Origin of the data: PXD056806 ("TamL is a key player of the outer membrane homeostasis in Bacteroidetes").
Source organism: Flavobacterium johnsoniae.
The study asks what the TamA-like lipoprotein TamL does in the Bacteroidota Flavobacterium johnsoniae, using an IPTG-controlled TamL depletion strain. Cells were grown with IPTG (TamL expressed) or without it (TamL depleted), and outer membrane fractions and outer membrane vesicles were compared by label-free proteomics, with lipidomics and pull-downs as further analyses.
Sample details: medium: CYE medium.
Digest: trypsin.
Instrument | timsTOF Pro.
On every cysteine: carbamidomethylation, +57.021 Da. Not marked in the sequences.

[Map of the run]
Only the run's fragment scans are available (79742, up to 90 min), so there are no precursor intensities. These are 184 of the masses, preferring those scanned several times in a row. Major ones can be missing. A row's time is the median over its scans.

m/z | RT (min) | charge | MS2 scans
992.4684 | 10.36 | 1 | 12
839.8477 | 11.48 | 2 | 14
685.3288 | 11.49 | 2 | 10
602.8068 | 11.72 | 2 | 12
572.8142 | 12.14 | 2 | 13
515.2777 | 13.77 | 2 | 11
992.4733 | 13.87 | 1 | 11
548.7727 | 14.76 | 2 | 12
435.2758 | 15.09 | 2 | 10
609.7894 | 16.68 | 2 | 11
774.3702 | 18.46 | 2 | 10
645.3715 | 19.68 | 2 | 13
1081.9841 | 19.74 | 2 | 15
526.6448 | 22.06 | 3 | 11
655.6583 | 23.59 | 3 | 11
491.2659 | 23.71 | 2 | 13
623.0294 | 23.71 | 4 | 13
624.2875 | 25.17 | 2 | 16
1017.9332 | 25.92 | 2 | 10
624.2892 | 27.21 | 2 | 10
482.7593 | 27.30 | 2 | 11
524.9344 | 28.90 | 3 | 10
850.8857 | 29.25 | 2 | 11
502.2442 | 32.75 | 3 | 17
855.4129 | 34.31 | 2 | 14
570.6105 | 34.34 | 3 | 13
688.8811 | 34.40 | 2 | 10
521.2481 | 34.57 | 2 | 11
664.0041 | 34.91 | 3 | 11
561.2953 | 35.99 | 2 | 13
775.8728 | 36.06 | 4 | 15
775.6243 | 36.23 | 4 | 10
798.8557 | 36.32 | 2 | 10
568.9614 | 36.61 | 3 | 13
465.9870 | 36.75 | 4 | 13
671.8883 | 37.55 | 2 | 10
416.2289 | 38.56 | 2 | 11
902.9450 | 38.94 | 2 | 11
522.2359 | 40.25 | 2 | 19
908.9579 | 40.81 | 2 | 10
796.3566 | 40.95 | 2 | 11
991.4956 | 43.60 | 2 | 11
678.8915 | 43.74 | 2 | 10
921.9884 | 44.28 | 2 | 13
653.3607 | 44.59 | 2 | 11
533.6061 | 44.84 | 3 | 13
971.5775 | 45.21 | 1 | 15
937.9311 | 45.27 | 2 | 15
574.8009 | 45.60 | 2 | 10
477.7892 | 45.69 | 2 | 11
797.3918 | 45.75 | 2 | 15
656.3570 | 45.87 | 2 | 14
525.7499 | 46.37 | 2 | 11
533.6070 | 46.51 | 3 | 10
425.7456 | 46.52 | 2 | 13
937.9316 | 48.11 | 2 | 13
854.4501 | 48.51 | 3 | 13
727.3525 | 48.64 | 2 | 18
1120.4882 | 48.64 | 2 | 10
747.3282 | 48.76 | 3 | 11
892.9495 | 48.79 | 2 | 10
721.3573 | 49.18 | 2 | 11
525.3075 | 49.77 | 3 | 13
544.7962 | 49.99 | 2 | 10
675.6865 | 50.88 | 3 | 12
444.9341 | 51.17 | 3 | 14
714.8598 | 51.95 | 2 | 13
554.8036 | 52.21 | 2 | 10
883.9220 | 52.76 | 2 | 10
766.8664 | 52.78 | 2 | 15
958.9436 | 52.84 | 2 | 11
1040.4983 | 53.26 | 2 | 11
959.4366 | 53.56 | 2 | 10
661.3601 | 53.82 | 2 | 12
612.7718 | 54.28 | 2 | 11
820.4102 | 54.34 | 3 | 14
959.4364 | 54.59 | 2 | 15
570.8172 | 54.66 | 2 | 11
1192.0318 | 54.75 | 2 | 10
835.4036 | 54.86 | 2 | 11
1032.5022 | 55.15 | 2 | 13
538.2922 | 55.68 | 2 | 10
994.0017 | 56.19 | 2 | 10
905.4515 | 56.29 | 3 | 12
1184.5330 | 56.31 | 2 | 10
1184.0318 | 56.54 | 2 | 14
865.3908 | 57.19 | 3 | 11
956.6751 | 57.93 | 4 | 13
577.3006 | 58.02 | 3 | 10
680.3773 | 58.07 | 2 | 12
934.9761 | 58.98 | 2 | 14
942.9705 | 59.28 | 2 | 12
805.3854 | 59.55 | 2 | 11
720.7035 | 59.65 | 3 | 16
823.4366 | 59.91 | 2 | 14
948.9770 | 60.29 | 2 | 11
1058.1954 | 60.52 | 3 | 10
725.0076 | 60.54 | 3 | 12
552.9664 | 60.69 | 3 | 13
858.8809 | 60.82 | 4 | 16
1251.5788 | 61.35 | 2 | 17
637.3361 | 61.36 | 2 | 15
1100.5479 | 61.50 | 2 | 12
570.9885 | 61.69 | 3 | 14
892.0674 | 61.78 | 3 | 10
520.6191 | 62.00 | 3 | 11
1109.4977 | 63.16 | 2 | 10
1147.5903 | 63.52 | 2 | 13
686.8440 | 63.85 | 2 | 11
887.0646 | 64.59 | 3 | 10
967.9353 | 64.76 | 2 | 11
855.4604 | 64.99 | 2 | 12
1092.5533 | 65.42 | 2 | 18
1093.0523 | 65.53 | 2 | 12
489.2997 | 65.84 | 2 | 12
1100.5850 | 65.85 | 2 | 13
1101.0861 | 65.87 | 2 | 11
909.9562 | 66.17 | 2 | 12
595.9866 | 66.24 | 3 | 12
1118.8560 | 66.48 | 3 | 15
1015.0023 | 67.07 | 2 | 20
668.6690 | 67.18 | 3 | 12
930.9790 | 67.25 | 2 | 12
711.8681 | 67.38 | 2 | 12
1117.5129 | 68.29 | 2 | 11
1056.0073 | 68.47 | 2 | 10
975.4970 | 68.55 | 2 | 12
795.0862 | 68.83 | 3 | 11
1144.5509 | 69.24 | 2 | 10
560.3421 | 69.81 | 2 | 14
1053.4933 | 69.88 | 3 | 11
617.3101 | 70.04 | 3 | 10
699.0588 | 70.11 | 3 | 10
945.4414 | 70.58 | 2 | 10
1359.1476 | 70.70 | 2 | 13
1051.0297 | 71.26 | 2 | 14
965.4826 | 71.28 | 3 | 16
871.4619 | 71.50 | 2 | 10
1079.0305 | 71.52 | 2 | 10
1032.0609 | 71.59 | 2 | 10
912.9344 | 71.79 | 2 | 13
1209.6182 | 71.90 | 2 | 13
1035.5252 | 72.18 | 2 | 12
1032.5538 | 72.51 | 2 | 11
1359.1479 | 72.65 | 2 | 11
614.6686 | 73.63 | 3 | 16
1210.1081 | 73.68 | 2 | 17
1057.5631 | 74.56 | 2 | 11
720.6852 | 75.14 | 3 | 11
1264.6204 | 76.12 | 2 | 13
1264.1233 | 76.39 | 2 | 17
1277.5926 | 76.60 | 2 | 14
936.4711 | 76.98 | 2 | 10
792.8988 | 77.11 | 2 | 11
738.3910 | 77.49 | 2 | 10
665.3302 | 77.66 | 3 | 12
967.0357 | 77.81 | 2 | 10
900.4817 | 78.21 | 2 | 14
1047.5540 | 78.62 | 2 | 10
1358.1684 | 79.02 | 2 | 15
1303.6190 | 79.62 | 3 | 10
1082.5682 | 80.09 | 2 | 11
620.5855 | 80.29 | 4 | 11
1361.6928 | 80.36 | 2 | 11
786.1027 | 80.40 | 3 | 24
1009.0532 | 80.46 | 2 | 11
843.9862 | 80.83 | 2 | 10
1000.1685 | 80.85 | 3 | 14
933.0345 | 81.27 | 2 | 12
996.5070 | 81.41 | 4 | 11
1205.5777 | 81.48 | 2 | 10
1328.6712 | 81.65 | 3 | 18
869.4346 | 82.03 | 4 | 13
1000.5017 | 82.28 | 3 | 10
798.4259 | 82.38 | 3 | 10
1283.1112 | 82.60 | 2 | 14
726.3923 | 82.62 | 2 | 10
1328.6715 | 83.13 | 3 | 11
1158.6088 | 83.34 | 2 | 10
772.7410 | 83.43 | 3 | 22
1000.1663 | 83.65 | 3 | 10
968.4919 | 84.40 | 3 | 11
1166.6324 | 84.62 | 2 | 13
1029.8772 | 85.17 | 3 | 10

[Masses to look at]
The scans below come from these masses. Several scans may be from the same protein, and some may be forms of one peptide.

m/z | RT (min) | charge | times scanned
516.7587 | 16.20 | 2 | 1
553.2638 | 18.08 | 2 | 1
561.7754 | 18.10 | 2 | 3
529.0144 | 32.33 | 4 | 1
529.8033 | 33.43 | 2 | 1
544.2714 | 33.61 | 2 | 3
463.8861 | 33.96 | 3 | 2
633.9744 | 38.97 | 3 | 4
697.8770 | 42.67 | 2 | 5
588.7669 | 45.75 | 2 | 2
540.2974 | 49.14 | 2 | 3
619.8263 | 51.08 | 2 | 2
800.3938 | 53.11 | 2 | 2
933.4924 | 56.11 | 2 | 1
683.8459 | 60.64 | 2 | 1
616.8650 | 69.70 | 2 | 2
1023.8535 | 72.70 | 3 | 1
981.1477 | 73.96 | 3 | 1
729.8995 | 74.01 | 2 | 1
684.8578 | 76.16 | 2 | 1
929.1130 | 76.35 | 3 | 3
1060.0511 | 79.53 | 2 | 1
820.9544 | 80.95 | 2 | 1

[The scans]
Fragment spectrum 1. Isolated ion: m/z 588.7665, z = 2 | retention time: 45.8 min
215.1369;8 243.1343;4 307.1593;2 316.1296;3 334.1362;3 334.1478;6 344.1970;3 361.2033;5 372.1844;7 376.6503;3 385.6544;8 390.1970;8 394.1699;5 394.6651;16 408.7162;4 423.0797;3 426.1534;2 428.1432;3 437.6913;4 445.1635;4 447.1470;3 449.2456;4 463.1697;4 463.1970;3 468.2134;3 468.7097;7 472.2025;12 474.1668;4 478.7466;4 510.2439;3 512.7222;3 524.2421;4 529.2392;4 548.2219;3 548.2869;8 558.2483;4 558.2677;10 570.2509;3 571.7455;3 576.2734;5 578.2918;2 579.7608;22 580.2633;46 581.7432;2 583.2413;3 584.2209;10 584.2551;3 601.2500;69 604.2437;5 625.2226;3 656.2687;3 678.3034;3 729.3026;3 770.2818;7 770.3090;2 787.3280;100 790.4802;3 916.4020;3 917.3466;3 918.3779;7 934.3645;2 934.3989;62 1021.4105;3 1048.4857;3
Annotated peaks: 472.2025 [y3] | 601.2500 [y4] | 787.3280 [y5] | 394.1699 [y5^2] | 934.3989 [y6] | 524.2421 [y7^2] | 243.1343 [b2] | 390.1970 [b3] | 576.2734 [b4] | 583.2413 [y4-H2O] | 584.2209 [y4-NH3] | 770.3090 [y5-NH3] | 385.6544 [y5-NH3^2] | 916.4020 [y6-H2O] | 372.1844 [b3-H2O] | 558.2677 [b4-H2O] | 215.1369 [a2] | 548.2869 [a4] | 579.7608 [prec-H2O^2] | 580.2633 [prec-NH3^2] | 316.1296 [int. WE] | 463.1970 [int. FWE]
Best hit: ELFWECHR [99%]

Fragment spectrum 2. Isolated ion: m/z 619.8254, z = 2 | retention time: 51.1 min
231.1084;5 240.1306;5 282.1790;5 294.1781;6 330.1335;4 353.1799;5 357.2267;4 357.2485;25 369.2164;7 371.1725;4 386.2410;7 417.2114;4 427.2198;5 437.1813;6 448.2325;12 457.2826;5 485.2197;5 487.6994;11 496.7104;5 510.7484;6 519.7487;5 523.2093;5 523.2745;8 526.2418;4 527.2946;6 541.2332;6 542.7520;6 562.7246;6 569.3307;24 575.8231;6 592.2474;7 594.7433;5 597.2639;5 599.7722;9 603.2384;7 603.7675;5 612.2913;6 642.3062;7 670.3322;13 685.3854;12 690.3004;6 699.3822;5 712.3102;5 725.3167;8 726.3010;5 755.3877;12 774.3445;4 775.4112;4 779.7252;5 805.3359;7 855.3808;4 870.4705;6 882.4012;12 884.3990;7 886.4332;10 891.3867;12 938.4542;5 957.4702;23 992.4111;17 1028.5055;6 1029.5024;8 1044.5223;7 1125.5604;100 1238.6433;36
Annotated peaks: 357.2485 [y3] | 569.3307 [y5] | 755.3877 [y7] | 886.4332 [y8] | 957.4702 [y9] | 1028.5055 [y10] | 1125.5604 [y11] | 282.1790 [b3] | 882.4012 [b9] | 523.2745 [b6-H2O] | 1238.6433 [prec] | 371.1725 [int. PAAM] | 1029.5024 [y10 isotope]
Best hit: IPAAMGEPDPLK [99%]

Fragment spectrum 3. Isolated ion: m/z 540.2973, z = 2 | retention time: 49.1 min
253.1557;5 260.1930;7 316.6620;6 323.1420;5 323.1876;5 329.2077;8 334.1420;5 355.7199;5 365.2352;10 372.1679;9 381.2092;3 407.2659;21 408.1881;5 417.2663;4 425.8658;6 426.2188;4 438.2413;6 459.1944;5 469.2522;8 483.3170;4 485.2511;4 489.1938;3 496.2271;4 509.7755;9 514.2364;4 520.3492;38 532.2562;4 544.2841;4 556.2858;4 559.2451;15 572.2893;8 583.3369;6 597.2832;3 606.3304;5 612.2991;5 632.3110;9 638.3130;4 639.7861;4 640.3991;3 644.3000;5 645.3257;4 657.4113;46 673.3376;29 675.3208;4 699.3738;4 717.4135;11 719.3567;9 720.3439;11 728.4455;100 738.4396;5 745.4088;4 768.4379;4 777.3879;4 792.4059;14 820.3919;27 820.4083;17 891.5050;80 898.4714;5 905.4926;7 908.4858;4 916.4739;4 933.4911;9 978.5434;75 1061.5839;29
Annotated peaks: 260.1930 [y2] | 407.2659 [y3] | 520.3492 [y4] | 657.4113 [y5] | 329.2077 [y5^2] | 728.4455 [y6] | 891.5050 [y7] | 978.5434 [y8] | 673.3376 [b6] | 820.3919 [b7] | 933.4911 [b8] | 334.1420 [b3-H2O] | 792.4059 [a7] | 905.4926 [a8] | 372.1679 [int. YAH] | 469.2522 [int. AHLF] | 485.2511 [int. YAHL]
Best hit: TSYAHLFLK [99%]

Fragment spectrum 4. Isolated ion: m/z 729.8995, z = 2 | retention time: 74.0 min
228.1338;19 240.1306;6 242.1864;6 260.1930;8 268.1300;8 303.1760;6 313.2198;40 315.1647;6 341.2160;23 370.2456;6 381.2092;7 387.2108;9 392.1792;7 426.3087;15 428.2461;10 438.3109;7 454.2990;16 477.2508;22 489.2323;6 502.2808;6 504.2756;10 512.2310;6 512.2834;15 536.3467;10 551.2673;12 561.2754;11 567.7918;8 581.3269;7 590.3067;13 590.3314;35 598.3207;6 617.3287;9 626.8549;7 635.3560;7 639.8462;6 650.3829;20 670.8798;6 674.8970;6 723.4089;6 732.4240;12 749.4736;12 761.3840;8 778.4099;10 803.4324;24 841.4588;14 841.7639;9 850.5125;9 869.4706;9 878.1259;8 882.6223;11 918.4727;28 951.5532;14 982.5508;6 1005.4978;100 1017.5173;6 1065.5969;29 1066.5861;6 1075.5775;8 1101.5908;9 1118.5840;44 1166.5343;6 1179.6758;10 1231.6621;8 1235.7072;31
Annotated peaks: 477.2508 [y4] | 590.3314 [y5] | 803.4324 [y7] | 918.4727 [y8] | 1005.4978 [y9] | 1118.5840 [y10] | 1231.6621 [y11] | 228.1338 [b3] | 341.2160 [b4] | 454.2990 [b5] | 869.4706 [b9] | 982.5508 [b10] | 426.3087 [a5]
Best hit: GGIILSDNVLWSGK [99%]

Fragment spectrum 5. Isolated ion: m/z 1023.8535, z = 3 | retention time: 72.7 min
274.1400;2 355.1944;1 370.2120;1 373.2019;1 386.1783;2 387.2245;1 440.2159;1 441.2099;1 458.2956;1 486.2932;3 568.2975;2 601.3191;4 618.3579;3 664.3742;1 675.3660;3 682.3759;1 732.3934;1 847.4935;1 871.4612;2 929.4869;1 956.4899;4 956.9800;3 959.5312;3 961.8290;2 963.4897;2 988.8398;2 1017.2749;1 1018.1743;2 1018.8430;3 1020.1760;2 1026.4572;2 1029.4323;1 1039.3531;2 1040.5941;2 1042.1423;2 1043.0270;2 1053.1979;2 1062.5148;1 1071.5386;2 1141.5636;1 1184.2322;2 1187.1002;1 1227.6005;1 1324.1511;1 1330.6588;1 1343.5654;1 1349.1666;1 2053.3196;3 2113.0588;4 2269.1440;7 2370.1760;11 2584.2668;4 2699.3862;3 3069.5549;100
Annotated peaks: 618.3579 [y6] | 959.5312 [y10] | 732.3934 [y14^2] | 956.4899 [y18^2] | 2269.1440 [y21] | 2370.1760 [y22] | 2584.2668 [y24] | 1349.1666 [y25^2] | 961.8290 [y27^3] | 274.1400 [b3] | 373.2019 [b4] | 486.2932 [b5] | 601.3191 [b6] | 929.4869 [b9] | 1330.6588 [b13] | 1141.5636 [b21^2] | 1040.5941 [y11-H2O] | 1062.5148 [y20-NH3^2] | 355.1944 [b4-H2O] | 682.3759 [b7-H2O] | 458.2956 [a5] | 1018.1743 [prec-NH3^3] | 3069.5549 [prec] | 387.2245 [int. SSVL]
Best hit: VSSVLDVTQQTGDFENYKVNGGIGVISSR [90%]

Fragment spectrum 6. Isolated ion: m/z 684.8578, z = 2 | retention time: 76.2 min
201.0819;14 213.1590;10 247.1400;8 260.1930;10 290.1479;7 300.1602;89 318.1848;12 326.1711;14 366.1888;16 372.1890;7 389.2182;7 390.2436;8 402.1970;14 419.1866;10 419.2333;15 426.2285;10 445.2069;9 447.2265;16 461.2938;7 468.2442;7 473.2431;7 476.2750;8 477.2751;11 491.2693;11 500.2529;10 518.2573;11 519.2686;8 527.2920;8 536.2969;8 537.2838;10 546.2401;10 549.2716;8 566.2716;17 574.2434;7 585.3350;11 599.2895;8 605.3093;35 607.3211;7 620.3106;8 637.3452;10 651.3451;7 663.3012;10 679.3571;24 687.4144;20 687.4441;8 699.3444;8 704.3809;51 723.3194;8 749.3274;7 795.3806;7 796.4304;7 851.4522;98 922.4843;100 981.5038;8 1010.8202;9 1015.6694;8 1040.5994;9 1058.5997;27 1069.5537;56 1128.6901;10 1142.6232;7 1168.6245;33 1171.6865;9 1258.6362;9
Annotated peaks: 260.1930 [y2] | 476.2750 [y4] | 605.3093 [y5] | 704.3809 [y6] | 851.4522 [y7] | 426.2285 [y7^2] | 922.4843 [y8] | 1069.5537 [y9] | 1168.6245 [y10] | 300.1602 [b3] | 447.2265 [b4] | 518.2573 [b5] | 500.2529 [b5-H2O]
Best hit: AEVFAFVESELK [99%]

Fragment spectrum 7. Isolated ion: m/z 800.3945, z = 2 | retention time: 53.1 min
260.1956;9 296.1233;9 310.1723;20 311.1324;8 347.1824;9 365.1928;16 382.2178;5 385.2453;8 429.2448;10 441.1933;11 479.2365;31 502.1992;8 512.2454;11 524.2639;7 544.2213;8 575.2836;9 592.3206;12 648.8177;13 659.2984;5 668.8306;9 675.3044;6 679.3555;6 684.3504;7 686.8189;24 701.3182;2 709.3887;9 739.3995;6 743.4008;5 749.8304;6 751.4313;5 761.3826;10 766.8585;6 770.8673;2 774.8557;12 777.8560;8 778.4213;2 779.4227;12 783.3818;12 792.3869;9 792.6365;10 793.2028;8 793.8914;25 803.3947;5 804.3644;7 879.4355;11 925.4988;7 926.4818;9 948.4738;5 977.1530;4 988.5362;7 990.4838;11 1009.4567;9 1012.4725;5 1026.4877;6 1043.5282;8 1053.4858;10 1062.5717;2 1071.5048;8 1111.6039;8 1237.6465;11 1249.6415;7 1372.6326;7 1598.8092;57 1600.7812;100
Annotated peaks: 310.1723 [y2] | 675.3044 [y5] | 1372.6326 [y11] | 686.8189 [y11^2] | 365.1928 [b3] | 479.2365 [b4] | 592.3206 [b5] | 679.3555 [b6] | 778.4213 [b7] | 925.4988 [b8] | 804.3644 [y6-H2O] | 347.1824 [b3-H2O] | 575.2836 [b5-NH3] | 761.3826 [b7-NH3] | 1071.5048 [b9-NH3]
Best hit: LNHNLSVFYSDYK [99%]

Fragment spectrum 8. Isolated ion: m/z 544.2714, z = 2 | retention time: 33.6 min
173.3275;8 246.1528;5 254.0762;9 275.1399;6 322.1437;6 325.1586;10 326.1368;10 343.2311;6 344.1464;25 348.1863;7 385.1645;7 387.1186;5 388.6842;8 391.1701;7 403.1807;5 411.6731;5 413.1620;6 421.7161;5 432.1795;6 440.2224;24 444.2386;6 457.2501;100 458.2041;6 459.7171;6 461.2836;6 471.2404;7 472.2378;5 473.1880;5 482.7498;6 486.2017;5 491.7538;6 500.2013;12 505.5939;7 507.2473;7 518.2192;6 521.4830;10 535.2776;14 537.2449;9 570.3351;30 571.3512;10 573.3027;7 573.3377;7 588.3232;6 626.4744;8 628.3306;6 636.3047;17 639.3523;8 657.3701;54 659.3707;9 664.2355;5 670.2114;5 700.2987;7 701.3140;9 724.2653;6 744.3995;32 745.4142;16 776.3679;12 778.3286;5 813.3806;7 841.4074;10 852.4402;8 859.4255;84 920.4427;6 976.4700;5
Annotated peaks: 246.1528 [y2] | 457.2501 [y4] | 570.3351 [y5] | 657.3701 [y6] | 744.3995 [y7] | 859.4255 [y8] | 344.1464 [b3] | 518.2192 [b5] | 440.2224 [y4-NH3] | 639.3523 [y6-H2O] | 841.4074 [y8-H2O] | 326.1368 [b3-H2O] | 413.1620 [b4-H2O] | 500.2013 [b5-H2O] | 535.2776 [prec-H2O^2] | 403.1807 [int. LDSS]
Best hit: DLDSSLPNAR [99%]

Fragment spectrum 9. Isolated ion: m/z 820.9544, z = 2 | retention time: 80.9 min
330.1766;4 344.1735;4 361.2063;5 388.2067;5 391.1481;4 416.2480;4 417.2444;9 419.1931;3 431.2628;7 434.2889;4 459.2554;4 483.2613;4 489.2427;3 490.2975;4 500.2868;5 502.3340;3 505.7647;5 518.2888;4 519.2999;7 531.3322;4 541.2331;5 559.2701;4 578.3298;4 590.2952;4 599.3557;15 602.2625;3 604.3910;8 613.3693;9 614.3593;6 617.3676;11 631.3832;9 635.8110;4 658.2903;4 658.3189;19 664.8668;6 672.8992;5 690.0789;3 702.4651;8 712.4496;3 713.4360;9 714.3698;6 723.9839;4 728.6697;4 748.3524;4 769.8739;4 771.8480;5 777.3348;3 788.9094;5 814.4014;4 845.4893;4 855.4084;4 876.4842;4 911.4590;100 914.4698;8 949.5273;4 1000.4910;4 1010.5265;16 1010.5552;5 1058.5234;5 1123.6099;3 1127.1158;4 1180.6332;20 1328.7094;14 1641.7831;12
Annotated peaks: 658.3189 [y5] | 814.4014 [y7] | 911.4590 [y8] | 1010.5265 [y9] | 505.7647 [y9^2] | 1123.6099 [y10] | 1180.6332 [y11] | 518.2888 [b5] | 631.3832 [b6] | 500.2868 [b5-H2O] | 613.3693 [b6-H2O] | 712.4496 [b7-H2O] | 490.2975 [a5] | 431.2628 [int. IFGI]
Best hit: LSIFGIVPGVSYNFK [90%]

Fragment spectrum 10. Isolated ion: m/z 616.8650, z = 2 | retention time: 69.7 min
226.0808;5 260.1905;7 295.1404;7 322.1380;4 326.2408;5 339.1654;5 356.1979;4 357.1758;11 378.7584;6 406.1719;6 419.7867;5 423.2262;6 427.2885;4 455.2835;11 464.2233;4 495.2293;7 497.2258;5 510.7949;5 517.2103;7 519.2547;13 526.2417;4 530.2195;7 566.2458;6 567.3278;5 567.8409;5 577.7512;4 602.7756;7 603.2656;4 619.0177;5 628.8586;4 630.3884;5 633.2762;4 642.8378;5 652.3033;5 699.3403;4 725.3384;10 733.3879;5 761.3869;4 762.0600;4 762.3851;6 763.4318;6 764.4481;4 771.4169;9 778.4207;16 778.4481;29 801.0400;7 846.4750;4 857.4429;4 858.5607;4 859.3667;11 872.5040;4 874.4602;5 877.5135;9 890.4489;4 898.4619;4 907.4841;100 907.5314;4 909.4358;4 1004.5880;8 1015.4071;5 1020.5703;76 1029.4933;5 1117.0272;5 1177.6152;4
Annotated peaks: 778.4481 [y6] | 907.4841 [y7] | 1020.5703 [y8] | 510.7949 [y8^2] | 567.3278 [y9^2] | 326.2408 [b3] | 455.2835 [b4] | 890.4489 [y7-NH3] | 427.2885 [a4] | 406.1719 [int. YNQ] | 519.2547 [int. YNQL]
Best hit: VLLEYNQLLK [90%]

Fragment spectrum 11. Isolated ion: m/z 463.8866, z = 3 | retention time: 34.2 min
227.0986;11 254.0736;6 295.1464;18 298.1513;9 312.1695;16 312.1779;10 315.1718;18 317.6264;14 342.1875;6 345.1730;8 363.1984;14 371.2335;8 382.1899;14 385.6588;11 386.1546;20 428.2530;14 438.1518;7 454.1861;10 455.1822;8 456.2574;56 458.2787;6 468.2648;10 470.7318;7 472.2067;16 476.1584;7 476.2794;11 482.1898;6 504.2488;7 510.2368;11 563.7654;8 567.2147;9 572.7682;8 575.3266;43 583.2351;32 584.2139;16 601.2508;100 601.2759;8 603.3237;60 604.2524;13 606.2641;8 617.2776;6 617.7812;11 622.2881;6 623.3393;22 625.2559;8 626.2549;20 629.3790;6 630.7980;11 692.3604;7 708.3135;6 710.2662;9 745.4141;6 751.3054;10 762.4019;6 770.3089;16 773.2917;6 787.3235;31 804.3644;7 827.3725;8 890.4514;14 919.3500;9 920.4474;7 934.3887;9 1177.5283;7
Compared with scan 1, this peptide measures about 213.12 Da heavier. Shared peaks include that scan's y3, y4, y5 and y6. Shifted by that mass: scan 1's b2 to 456.2574 (b4 here), b3 to 603.3237 (b5 here).
Annotated peaks: 312.1779 [y2] | 472.2067 [y3] | 601.2508 [y4] | 787.3235 [y5] | 934.3887 [y6] | 456.2574 [b4] | 603.3237 [b5] | 295.1464 [y2-NH3] | 455.1822 [y3-NH3] | 583.2351 [y4-H2O] | 770.3089 [y5-NH3] | 385.6588 [y5-NH3^2] | 315.1718 [a3] | 575.3266 [a5] | 476.1584 [int. WEC]
Best hit: GRELFWECHR [99%]

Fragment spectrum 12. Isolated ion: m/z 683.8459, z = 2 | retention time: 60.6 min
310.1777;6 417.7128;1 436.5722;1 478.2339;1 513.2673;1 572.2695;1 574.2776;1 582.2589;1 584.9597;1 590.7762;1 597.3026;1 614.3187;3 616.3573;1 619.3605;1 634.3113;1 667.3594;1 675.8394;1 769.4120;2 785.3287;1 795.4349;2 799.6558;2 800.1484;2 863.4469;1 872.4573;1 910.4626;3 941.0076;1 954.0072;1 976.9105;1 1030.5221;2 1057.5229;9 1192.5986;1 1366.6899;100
Annotated peaks: 310.1777 [y2] | 572.2695 [y4] | 910.4626 [y7] | 667.3594 [b5] | 795.4349 [b6] | 1057.5229 [b8] | 1366.6899 [prec]
Best hit: WRNPLQFDYK [90%]

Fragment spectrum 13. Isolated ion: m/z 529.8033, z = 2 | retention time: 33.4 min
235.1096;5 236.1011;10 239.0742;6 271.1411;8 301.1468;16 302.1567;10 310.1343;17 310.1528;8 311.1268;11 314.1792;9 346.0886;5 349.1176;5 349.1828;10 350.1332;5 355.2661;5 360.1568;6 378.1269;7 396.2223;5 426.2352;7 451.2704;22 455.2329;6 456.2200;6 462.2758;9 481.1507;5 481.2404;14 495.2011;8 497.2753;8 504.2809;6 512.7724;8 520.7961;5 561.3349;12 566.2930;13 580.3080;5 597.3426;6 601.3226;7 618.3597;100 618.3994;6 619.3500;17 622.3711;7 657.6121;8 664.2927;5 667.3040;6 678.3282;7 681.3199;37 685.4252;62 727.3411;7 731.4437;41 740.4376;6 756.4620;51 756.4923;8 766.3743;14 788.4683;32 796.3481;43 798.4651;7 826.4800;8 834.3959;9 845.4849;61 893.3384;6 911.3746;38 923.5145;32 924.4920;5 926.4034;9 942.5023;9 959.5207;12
Annotated peaks: 349.1828 [y3] | 462.2758 [y4] | 561.3349 [y5] | 618.3597 [y6] | 731.4437 [y7] | 788.4683 [y8] | 845.4849 [y9] | 959.5207 [y10] | 271.1411 [b3] | 597.3426 [b7] | 601.3226 [y6-NH3] | 942.5023 [y10-NH3] | 310.1528 [b4-H2O] | 481.2404 [b6-NH3] | 580.3080 [b7-NH3] | 520.7961 [prec-H2O^2]
Best hit: VNGGIGVISSR [99%]

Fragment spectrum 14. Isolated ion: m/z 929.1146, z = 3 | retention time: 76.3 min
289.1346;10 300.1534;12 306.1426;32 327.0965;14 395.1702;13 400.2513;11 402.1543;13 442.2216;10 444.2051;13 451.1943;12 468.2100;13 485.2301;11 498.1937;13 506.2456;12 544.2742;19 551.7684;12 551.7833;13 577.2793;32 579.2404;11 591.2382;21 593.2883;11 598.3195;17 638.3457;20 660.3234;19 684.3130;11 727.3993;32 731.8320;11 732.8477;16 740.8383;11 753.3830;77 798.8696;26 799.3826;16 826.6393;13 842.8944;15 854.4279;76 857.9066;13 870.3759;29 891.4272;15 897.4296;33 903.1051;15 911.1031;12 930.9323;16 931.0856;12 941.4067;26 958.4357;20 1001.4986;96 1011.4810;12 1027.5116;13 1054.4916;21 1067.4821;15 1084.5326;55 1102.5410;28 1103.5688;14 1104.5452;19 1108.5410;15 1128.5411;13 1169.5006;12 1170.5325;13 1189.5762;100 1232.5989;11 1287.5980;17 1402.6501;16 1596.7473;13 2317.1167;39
Annotated peaks: 638.3457 [y6] | 753.3830 [y7] | 854.4279 [y8] | 1001.4986 [y9] | 1102.5410 [y10] | 551.7684 [y10^2] | 1189.5762 [y11] | 1108.5410 [y21^2] | 2317.1167 [y22] | 306.1426 [b3] | 870.3759 [b8] | 941.4067 [b9] | 1054.4916 [b10] | 1169.5006 [b11] | 1596.7473 [b15] | 400.2513 [y4-H2O] | 1084.5326 [y10-H2O] | 857.9066 [y16-NH3^2] | 451.1943 [b4-H2O] | 300.1534 [int. ALD]
Best hit: GTFYTDGQALDITNVSTFTDGYAVTK [99%]

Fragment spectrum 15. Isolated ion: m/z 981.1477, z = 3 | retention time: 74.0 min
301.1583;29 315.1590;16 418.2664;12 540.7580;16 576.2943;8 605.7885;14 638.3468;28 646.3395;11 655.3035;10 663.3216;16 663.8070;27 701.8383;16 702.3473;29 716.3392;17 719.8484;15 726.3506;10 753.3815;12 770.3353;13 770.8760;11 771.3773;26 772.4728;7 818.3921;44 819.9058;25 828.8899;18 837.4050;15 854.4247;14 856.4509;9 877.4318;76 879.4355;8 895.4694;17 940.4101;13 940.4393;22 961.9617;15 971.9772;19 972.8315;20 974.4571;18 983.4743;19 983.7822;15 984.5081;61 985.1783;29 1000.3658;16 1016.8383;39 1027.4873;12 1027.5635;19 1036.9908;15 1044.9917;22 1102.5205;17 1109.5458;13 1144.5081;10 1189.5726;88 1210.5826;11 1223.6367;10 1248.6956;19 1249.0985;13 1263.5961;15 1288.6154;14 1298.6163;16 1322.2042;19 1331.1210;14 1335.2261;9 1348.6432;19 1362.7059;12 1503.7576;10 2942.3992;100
Against scan 14, the neutral mass is about 156.10 Da heavier. Shared peaks include scan 14's y6, y7, y8, y10 and y11. Moved by the same mass: scan 14's b10 to 1210.5826 (b11 here).
Annotated peaks: 418.2664 [y4] | 638.3468 [y6] | 753.3815 [y7] | 854.4247 [y8] | 1102.5205 [y10] | 1189.5726 [y11] | 701.8383 [y13^2] | 1503.7576 [y14] | 726.3506 [b6] | 1210.5826 [b11] | 605.7885 [b11^2] | 663.3216 [b12^2] | 719.8484 [b13^2] | 837.4050 [y8-NH3] | 983.4743 [y9-H2O] | 818.3921 [b15-H2O^2] | 961.9617 [b18-H2O^2]
Best hit: RGTFYTDGQALDITNVSTFTDGYAVTK [90%]

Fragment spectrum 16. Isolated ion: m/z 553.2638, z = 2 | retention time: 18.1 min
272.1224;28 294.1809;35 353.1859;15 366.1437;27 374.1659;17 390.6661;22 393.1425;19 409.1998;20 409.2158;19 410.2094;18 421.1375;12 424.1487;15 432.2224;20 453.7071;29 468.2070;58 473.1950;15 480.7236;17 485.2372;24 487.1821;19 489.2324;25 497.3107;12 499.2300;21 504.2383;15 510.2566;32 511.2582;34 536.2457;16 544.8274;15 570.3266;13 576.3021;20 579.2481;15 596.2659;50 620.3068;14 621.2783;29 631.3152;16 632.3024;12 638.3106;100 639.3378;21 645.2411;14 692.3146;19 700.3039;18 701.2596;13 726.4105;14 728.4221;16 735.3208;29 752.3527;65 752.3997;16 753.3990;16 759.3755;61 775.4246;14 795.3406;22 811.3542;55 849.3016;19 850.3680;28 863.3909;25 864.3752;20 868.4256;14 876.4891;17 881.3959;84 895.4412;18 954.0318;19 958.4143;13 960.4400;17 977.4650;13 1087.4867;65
Annotated peaks: 294.1809 [y2] | 510.2566 [y4] | 638.3106 [y5] | 752.3527 [y6] | 881.3959 [y7] | 468.2070 [b4] | 596.2659 [b5] | 620.3068 [y5-H2O] | 621.2783 [y5-NH3] | 735.3208 [y6-NH3] | 863.3909 [y7-H2O] | 864.3752 [y7-NH3] | 977.4650 [y8-NH3] | 489.2324 [y8-NH3^2] | 579.2481 [b5-NH3] | 473.1950 [int. ENQT] | 485.2372 [int. IENQ]
Best hit: [-17.0265]-QIENQTDFK [99%]

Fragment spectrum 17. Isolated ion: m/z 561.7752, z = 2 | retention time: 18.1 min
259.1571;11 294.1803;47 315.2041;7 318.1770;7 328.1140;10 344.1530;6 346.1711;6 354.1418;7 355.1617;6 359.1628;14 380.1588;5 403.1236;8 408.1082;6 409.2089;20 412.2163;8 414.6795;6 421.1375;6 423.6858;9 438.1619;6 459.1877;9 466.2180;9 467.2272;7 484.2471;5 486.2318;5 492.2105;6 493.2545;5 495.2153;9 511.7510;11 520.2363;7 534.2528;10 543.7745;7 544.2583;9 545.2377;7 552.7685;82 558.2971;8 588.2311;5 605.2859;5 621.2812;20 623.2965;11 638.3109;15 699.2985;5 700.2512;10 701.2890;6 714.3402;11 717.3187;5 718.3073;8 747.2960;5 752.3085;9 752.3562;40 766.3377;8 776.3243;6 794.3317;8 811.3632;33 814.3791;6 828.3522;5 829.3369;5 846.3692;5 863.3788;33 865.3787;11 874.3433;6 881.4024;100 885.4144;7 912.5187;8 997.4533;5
Relative to scan 16, the neutral mass is about 17.02 Da heavier. The peaks in common include scan 16's y2, y5, y6 and y7.
Annotated peaks: 294.1803 [y2] | 409.2089 [y3] | 638.3109 [y5] | 752.3562 [y6] | 881.4024 [y7] | 714.3402 [b6] | 621.2812 [y5-NH3] | 863.3788 [y7-H2O] | 467.2272 [b4-H2O] | 811.3632 [b7-H2O] | 552.7685 [prec-H2O^2] | 344.1530 [int. NQT] | 492.2105 [int. QTDF]
Best hit: QIENQTDFK [99%]

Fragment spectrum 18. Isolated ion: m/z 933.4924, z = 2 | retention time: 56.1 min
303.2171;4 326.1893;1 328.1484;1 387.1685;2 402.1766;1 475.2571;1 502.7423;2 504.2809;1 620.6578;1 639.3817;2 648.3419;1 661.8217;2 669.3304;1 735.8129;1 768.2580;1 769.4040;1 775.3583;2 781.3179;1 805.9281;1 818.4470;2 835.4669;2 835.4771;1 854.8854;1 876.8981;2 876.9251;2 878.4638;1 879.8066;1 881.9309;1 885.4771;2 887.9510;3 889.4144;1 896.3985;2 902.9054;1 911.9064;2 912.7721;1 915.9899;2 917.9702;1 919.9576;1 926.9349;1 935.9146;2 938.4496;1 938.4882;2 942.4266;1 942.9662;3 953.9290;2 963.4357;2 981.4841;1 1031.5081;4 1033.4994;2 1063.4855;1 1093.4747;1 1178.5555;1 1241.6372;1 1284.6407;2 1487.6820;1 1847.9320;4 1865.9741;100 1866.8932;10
Annotated peaks: 303.2171 [y2] | 475.2571 [y4] | 1031.5081 [y10] | 504.2809 [b4] | 835.4669 [b7] | 818.4470 [b7-NH3] | 1865.9741 [prec]
Best hit: KEFVALFPDATATGDKR [90%]

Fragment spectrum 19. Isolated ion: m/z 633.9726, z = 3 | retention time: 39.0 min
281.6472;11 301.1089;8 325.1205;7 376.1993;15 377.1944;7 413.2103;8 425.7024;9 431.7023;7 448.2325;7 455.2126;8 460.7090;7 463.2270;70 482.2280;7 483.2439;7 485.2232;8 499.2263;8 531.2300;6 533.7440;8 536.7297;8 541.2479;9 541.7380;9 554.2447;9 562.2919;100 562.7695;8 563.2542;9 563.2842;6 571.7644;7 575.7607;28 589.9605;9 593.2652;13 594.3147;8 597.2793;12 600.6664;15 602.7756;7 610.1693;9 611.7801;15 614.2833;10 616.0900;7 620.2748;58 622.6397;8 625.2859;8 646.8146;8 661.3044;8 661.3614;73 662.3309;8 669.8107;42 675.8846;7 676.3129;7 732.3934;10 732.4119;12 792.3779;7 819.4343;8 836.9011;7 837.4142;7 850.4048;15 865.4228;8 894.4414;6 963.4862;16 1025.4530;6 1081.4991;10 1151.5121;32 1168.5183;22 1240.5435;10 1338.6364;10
Annotated peaks: 376.1993 [y4] | 463.2270 [y5] | 562.2919 [y6] | 281.6472 [y6^2] | 661.3614 [y7] | 732.3934 [y8] | 819.4343 [y9] | 963.4862 [y11] | 850.4048 [b10] | 425.7024 [b10^2] | 1081.4991 [b13] | 541.2479 [b13^2] | 1168.5183 [b14] | 620.2748 [b15^2] | 1338.6364 [b16] | 669.8107 [b16^2] | 325.1205 [b6-H2O] | 460.7090 [b11-NH3^2] | 575.7607 [b14-H2O^2] | 661.3044 [b16-NH3^2] | 448.2325 [int. RGFS]
Best hit: GGGGGGFRGFSSGSAVVSGGSR [90%]

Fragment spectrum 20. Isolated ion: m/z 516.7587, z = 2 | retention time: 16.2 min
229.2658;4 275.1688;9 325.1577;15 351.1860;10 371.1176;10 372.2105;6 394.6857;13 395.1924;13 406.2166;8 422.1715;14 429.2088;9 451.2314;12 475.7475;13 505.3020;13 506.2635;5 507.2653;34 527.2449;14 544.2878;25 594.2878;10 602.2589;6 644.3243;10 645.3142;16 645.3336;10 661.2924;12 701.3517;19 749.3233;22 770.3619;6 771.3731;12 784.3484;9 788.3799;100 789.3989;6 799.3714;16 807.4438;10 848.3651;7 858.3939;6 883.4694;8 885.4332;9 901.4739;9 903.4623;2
Annotated peaks: 507.2653 [y4] | 644.3243 [y5] | 701.3517 [y6] | 788.3799 [y7] | 394.6857 [y7^2] | 901.4739 [y8] | 451.2314 [y8^2] | 858.3939 [b8] | 770.3619 [y7-H2O] | 883.4694 [y8-H2O] | 784.3484 [b7-NH3]
Best hit: MLSGHFQGR [99%]

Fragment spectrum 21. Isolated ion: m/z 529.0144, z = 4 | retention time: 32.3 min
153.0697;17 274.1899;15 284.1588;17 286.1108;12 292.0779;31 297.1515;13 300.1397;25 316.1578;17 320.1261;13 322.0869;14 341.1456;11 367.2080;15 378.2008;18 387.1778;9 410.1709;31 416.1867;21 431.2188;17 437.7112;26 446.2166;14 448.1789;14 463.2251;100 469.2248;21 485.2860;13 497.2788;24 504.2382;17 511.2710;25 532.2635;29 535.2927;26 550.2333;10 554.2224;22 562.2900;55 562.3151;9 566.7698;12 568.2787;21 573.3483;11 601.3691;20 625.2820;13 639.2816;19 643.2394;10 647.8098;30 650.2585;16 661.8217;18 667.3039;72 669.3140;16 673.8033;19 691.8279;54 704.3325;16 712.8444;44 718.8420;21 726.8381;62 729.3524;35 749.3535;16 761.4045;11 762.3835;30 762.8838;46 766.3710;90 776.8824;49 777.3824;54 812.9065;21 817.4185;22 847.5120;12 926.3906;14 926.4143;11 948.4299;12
Compared with scan 19, this peptide measures about 213.13 Da heavier. The peaks in common include scan 19's y5 and y6. Moved by the same mass, divided by the ion's charge: that scan's b10^2 to 532.2635 (b12^2 here), b13^2 to 647.8098 (b15^2 here), b15^2 to 726.8381 (b17^2 here).
Annotated peaks: 463.2251 [y5] | 562.2900 [y6] | 532.2635 [b12^2] | 647.8098 [b15^2] | 726.8381 [b17^2] | 566.7698 [b13-H2O^2] | 639.2816 [b15-NH3^2]
Best hit: GRGGGGGGFRGFSSGSAVVSGGSR [60%]

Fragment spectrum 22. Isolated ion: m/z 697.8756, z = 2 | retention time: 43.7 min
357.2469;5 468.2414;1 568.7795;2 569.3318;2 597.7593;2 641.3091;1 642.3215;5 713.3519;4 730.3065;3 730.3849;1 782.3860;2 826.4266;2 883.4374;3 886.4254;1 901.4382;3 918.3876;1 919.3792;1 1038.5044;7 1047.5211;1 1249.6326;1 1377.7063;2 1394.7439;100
Against scan 2, the neutral mass is about 156.10 Da heavier. The peaks in common include that scan's y3, y5 and y8. Shifted by that mass: that scan's b9 to 1038.5044 (b10 here).
Annotated peaks: 357.2469 [y3] | 569.3318 [y5] | 886.4254 [y8] | 826.4266 [b8] | 1038.5044 [b10] | 1394.7439 [prec]
Best hit: RIPAAMGEPDPLK [90%]

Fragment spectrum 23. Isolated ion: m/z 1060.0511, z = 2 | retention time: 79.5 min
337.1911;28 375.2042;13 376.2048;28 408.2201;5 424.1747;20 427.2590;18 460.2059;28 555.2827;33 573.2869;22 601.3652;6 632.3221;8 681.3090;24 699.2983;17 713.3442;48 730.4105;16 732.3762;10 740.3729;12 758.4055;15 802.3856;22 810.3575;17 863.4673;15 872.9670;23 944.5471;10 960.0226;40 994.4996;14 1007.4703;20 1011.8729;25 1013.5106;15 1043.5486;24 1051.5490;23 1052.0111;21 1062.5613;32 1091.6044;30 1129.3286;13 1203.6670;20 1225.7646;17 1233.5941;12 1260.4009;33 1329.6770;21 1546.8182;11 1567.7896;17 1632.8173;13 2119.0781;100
Annotated peaks: 375.2042 [y3] | 601.3652 [y5] | 863.4673 [y7] | 1203.6670 [y10] | 730.4105 [y13^2] | 1546.8182 [y14] | 960.0226 [y18^2] | 460.2059 [b5] | 573.2869 [b6] | 802.3856 [b9] | 555.2827 [b6-H2O] | 713.3442 [b8-H2O] | 1051.5490 [prec-NH3^2] | 427.2590 [int. ILAE]
Best hit: AEASTISAANLNLDFILAER [90%]

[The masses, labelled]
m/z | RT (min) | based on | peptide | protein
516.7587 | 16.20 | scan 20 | MLSGHFQGR | Predicted O-methyltransferase YrrM (A0A1M5FVL0)
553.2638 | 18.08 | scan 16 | [-17.0265]-QIENQTDFK | TonB-dependent receptor, plug (A5FNN2)
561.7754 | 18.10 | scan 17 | QIENQTDFK | TonB-dependent receptor, plug (A5FNN2)
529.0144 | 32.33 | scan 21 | GRGGGGGGFRGFSSGSAVVSGGSR (uncertain) | KRT2 of Homo sapiens (or a close relative), a contaminant, if the peptide is right
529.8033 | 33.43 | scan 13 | VNGGIGVISSR | TonB-dependent receptor, plug (A5FNN2)
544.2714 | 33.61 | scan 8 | DLDSSLPNAR | RagB/SusD domain protein (A5FK32)
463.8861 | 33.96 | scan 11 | GRELFWECHR | RagB/SusD domain protein (A5FK32)
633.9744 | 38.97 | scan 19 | GGGGGGFRGFSSGSAVVSGGSR | KRT2 of Homo sapiens (or a close relative), a contaminant
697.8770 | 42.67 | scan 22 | RIPAAMGEPDPLK | TonB-dependent receptor, plug (A5FNN2)
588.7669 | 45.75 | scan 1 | ELFWECHR | RagB/SusD domain protein (A5FK32)
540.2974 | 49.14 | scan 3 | TSYAHLFLK | TonB-dependent receptor, plug (A5FNN2)
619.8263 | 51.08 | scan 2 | IPAAMGEPDPLK | TonB-dependent receptor, plug (A5FNN2)
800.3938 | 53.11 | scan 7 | LNHNLSVFYSDYK | TonB-dependent receptor, plug (A5FNN2)
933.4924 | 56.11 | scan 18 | KEFVALFPDATATGDKR | RagB/SusD domain protein (A5FK32)
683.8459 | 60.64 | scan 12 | WRNPLQFDYK | Glutathione hydrolase proenzyme (A5FBB1)
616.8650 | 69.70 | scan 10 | VLLEYNQLLK | Predicted O-methyltransferase YrrM (A0A1M5FVL0)
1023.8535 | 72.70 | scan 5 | VSSVLDVTQQTGDFENYKVNGGIGVISSR | TonB-dependent receptor, plug (A5FNN2)
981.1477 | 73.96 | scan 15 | RGTFYTDGQALDITNVSTFTDGYAVTK | RagB/SusD domain protein (A5FK32)
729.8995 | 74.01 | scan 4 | GGIILSDNVLWSGK | Predicted O-methyltransferase YrrM (A0A1M5FVL0)
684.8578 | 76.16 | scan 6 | AEVFAFVESELK | RagB/SusD domain protein (A5FK32)
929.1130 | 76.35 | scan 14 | GTFYTDGQALDITNVSTFTDGYAVTK | RagB/SusD domain protein (A5FK32)
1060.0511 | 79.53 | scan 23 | AEASTISAANLNLDFILAER | RagB/SusD domain protein (A5FK32)
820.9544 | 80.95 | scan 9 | LSIFGIVPGVSYNFK | TonB-dependent receptor, plug (A5FNN2)

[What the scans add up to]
- Scans 1, 6, 8, 11, 14, 15, 18 and 23: 8 peptides of RagB/SusD domain protein (Fjoh_1406, A5FK32). These scans cover residues 208-229, 348-390 and 450-479 of its 534 residues.
- Scans 2, 3, 5, 7, 9, 13, 16, 17 and 22: 8 peptides of TonB-dependent receptor, plug (Fjoh_0150, A5FNN2). These scans cover residues 37-45, 218-230, 303-331, 351-359, 424-436 and 857-871 of its 872 residues.
- Scans 4, 10 and 20: 3 peptides of Predicted O-methyltransferase YrrM (SAMN05444388_101127, A0A1M5FVL0). These scans cover residues 39-47, 155-168 and 182-191 of its 213 residues.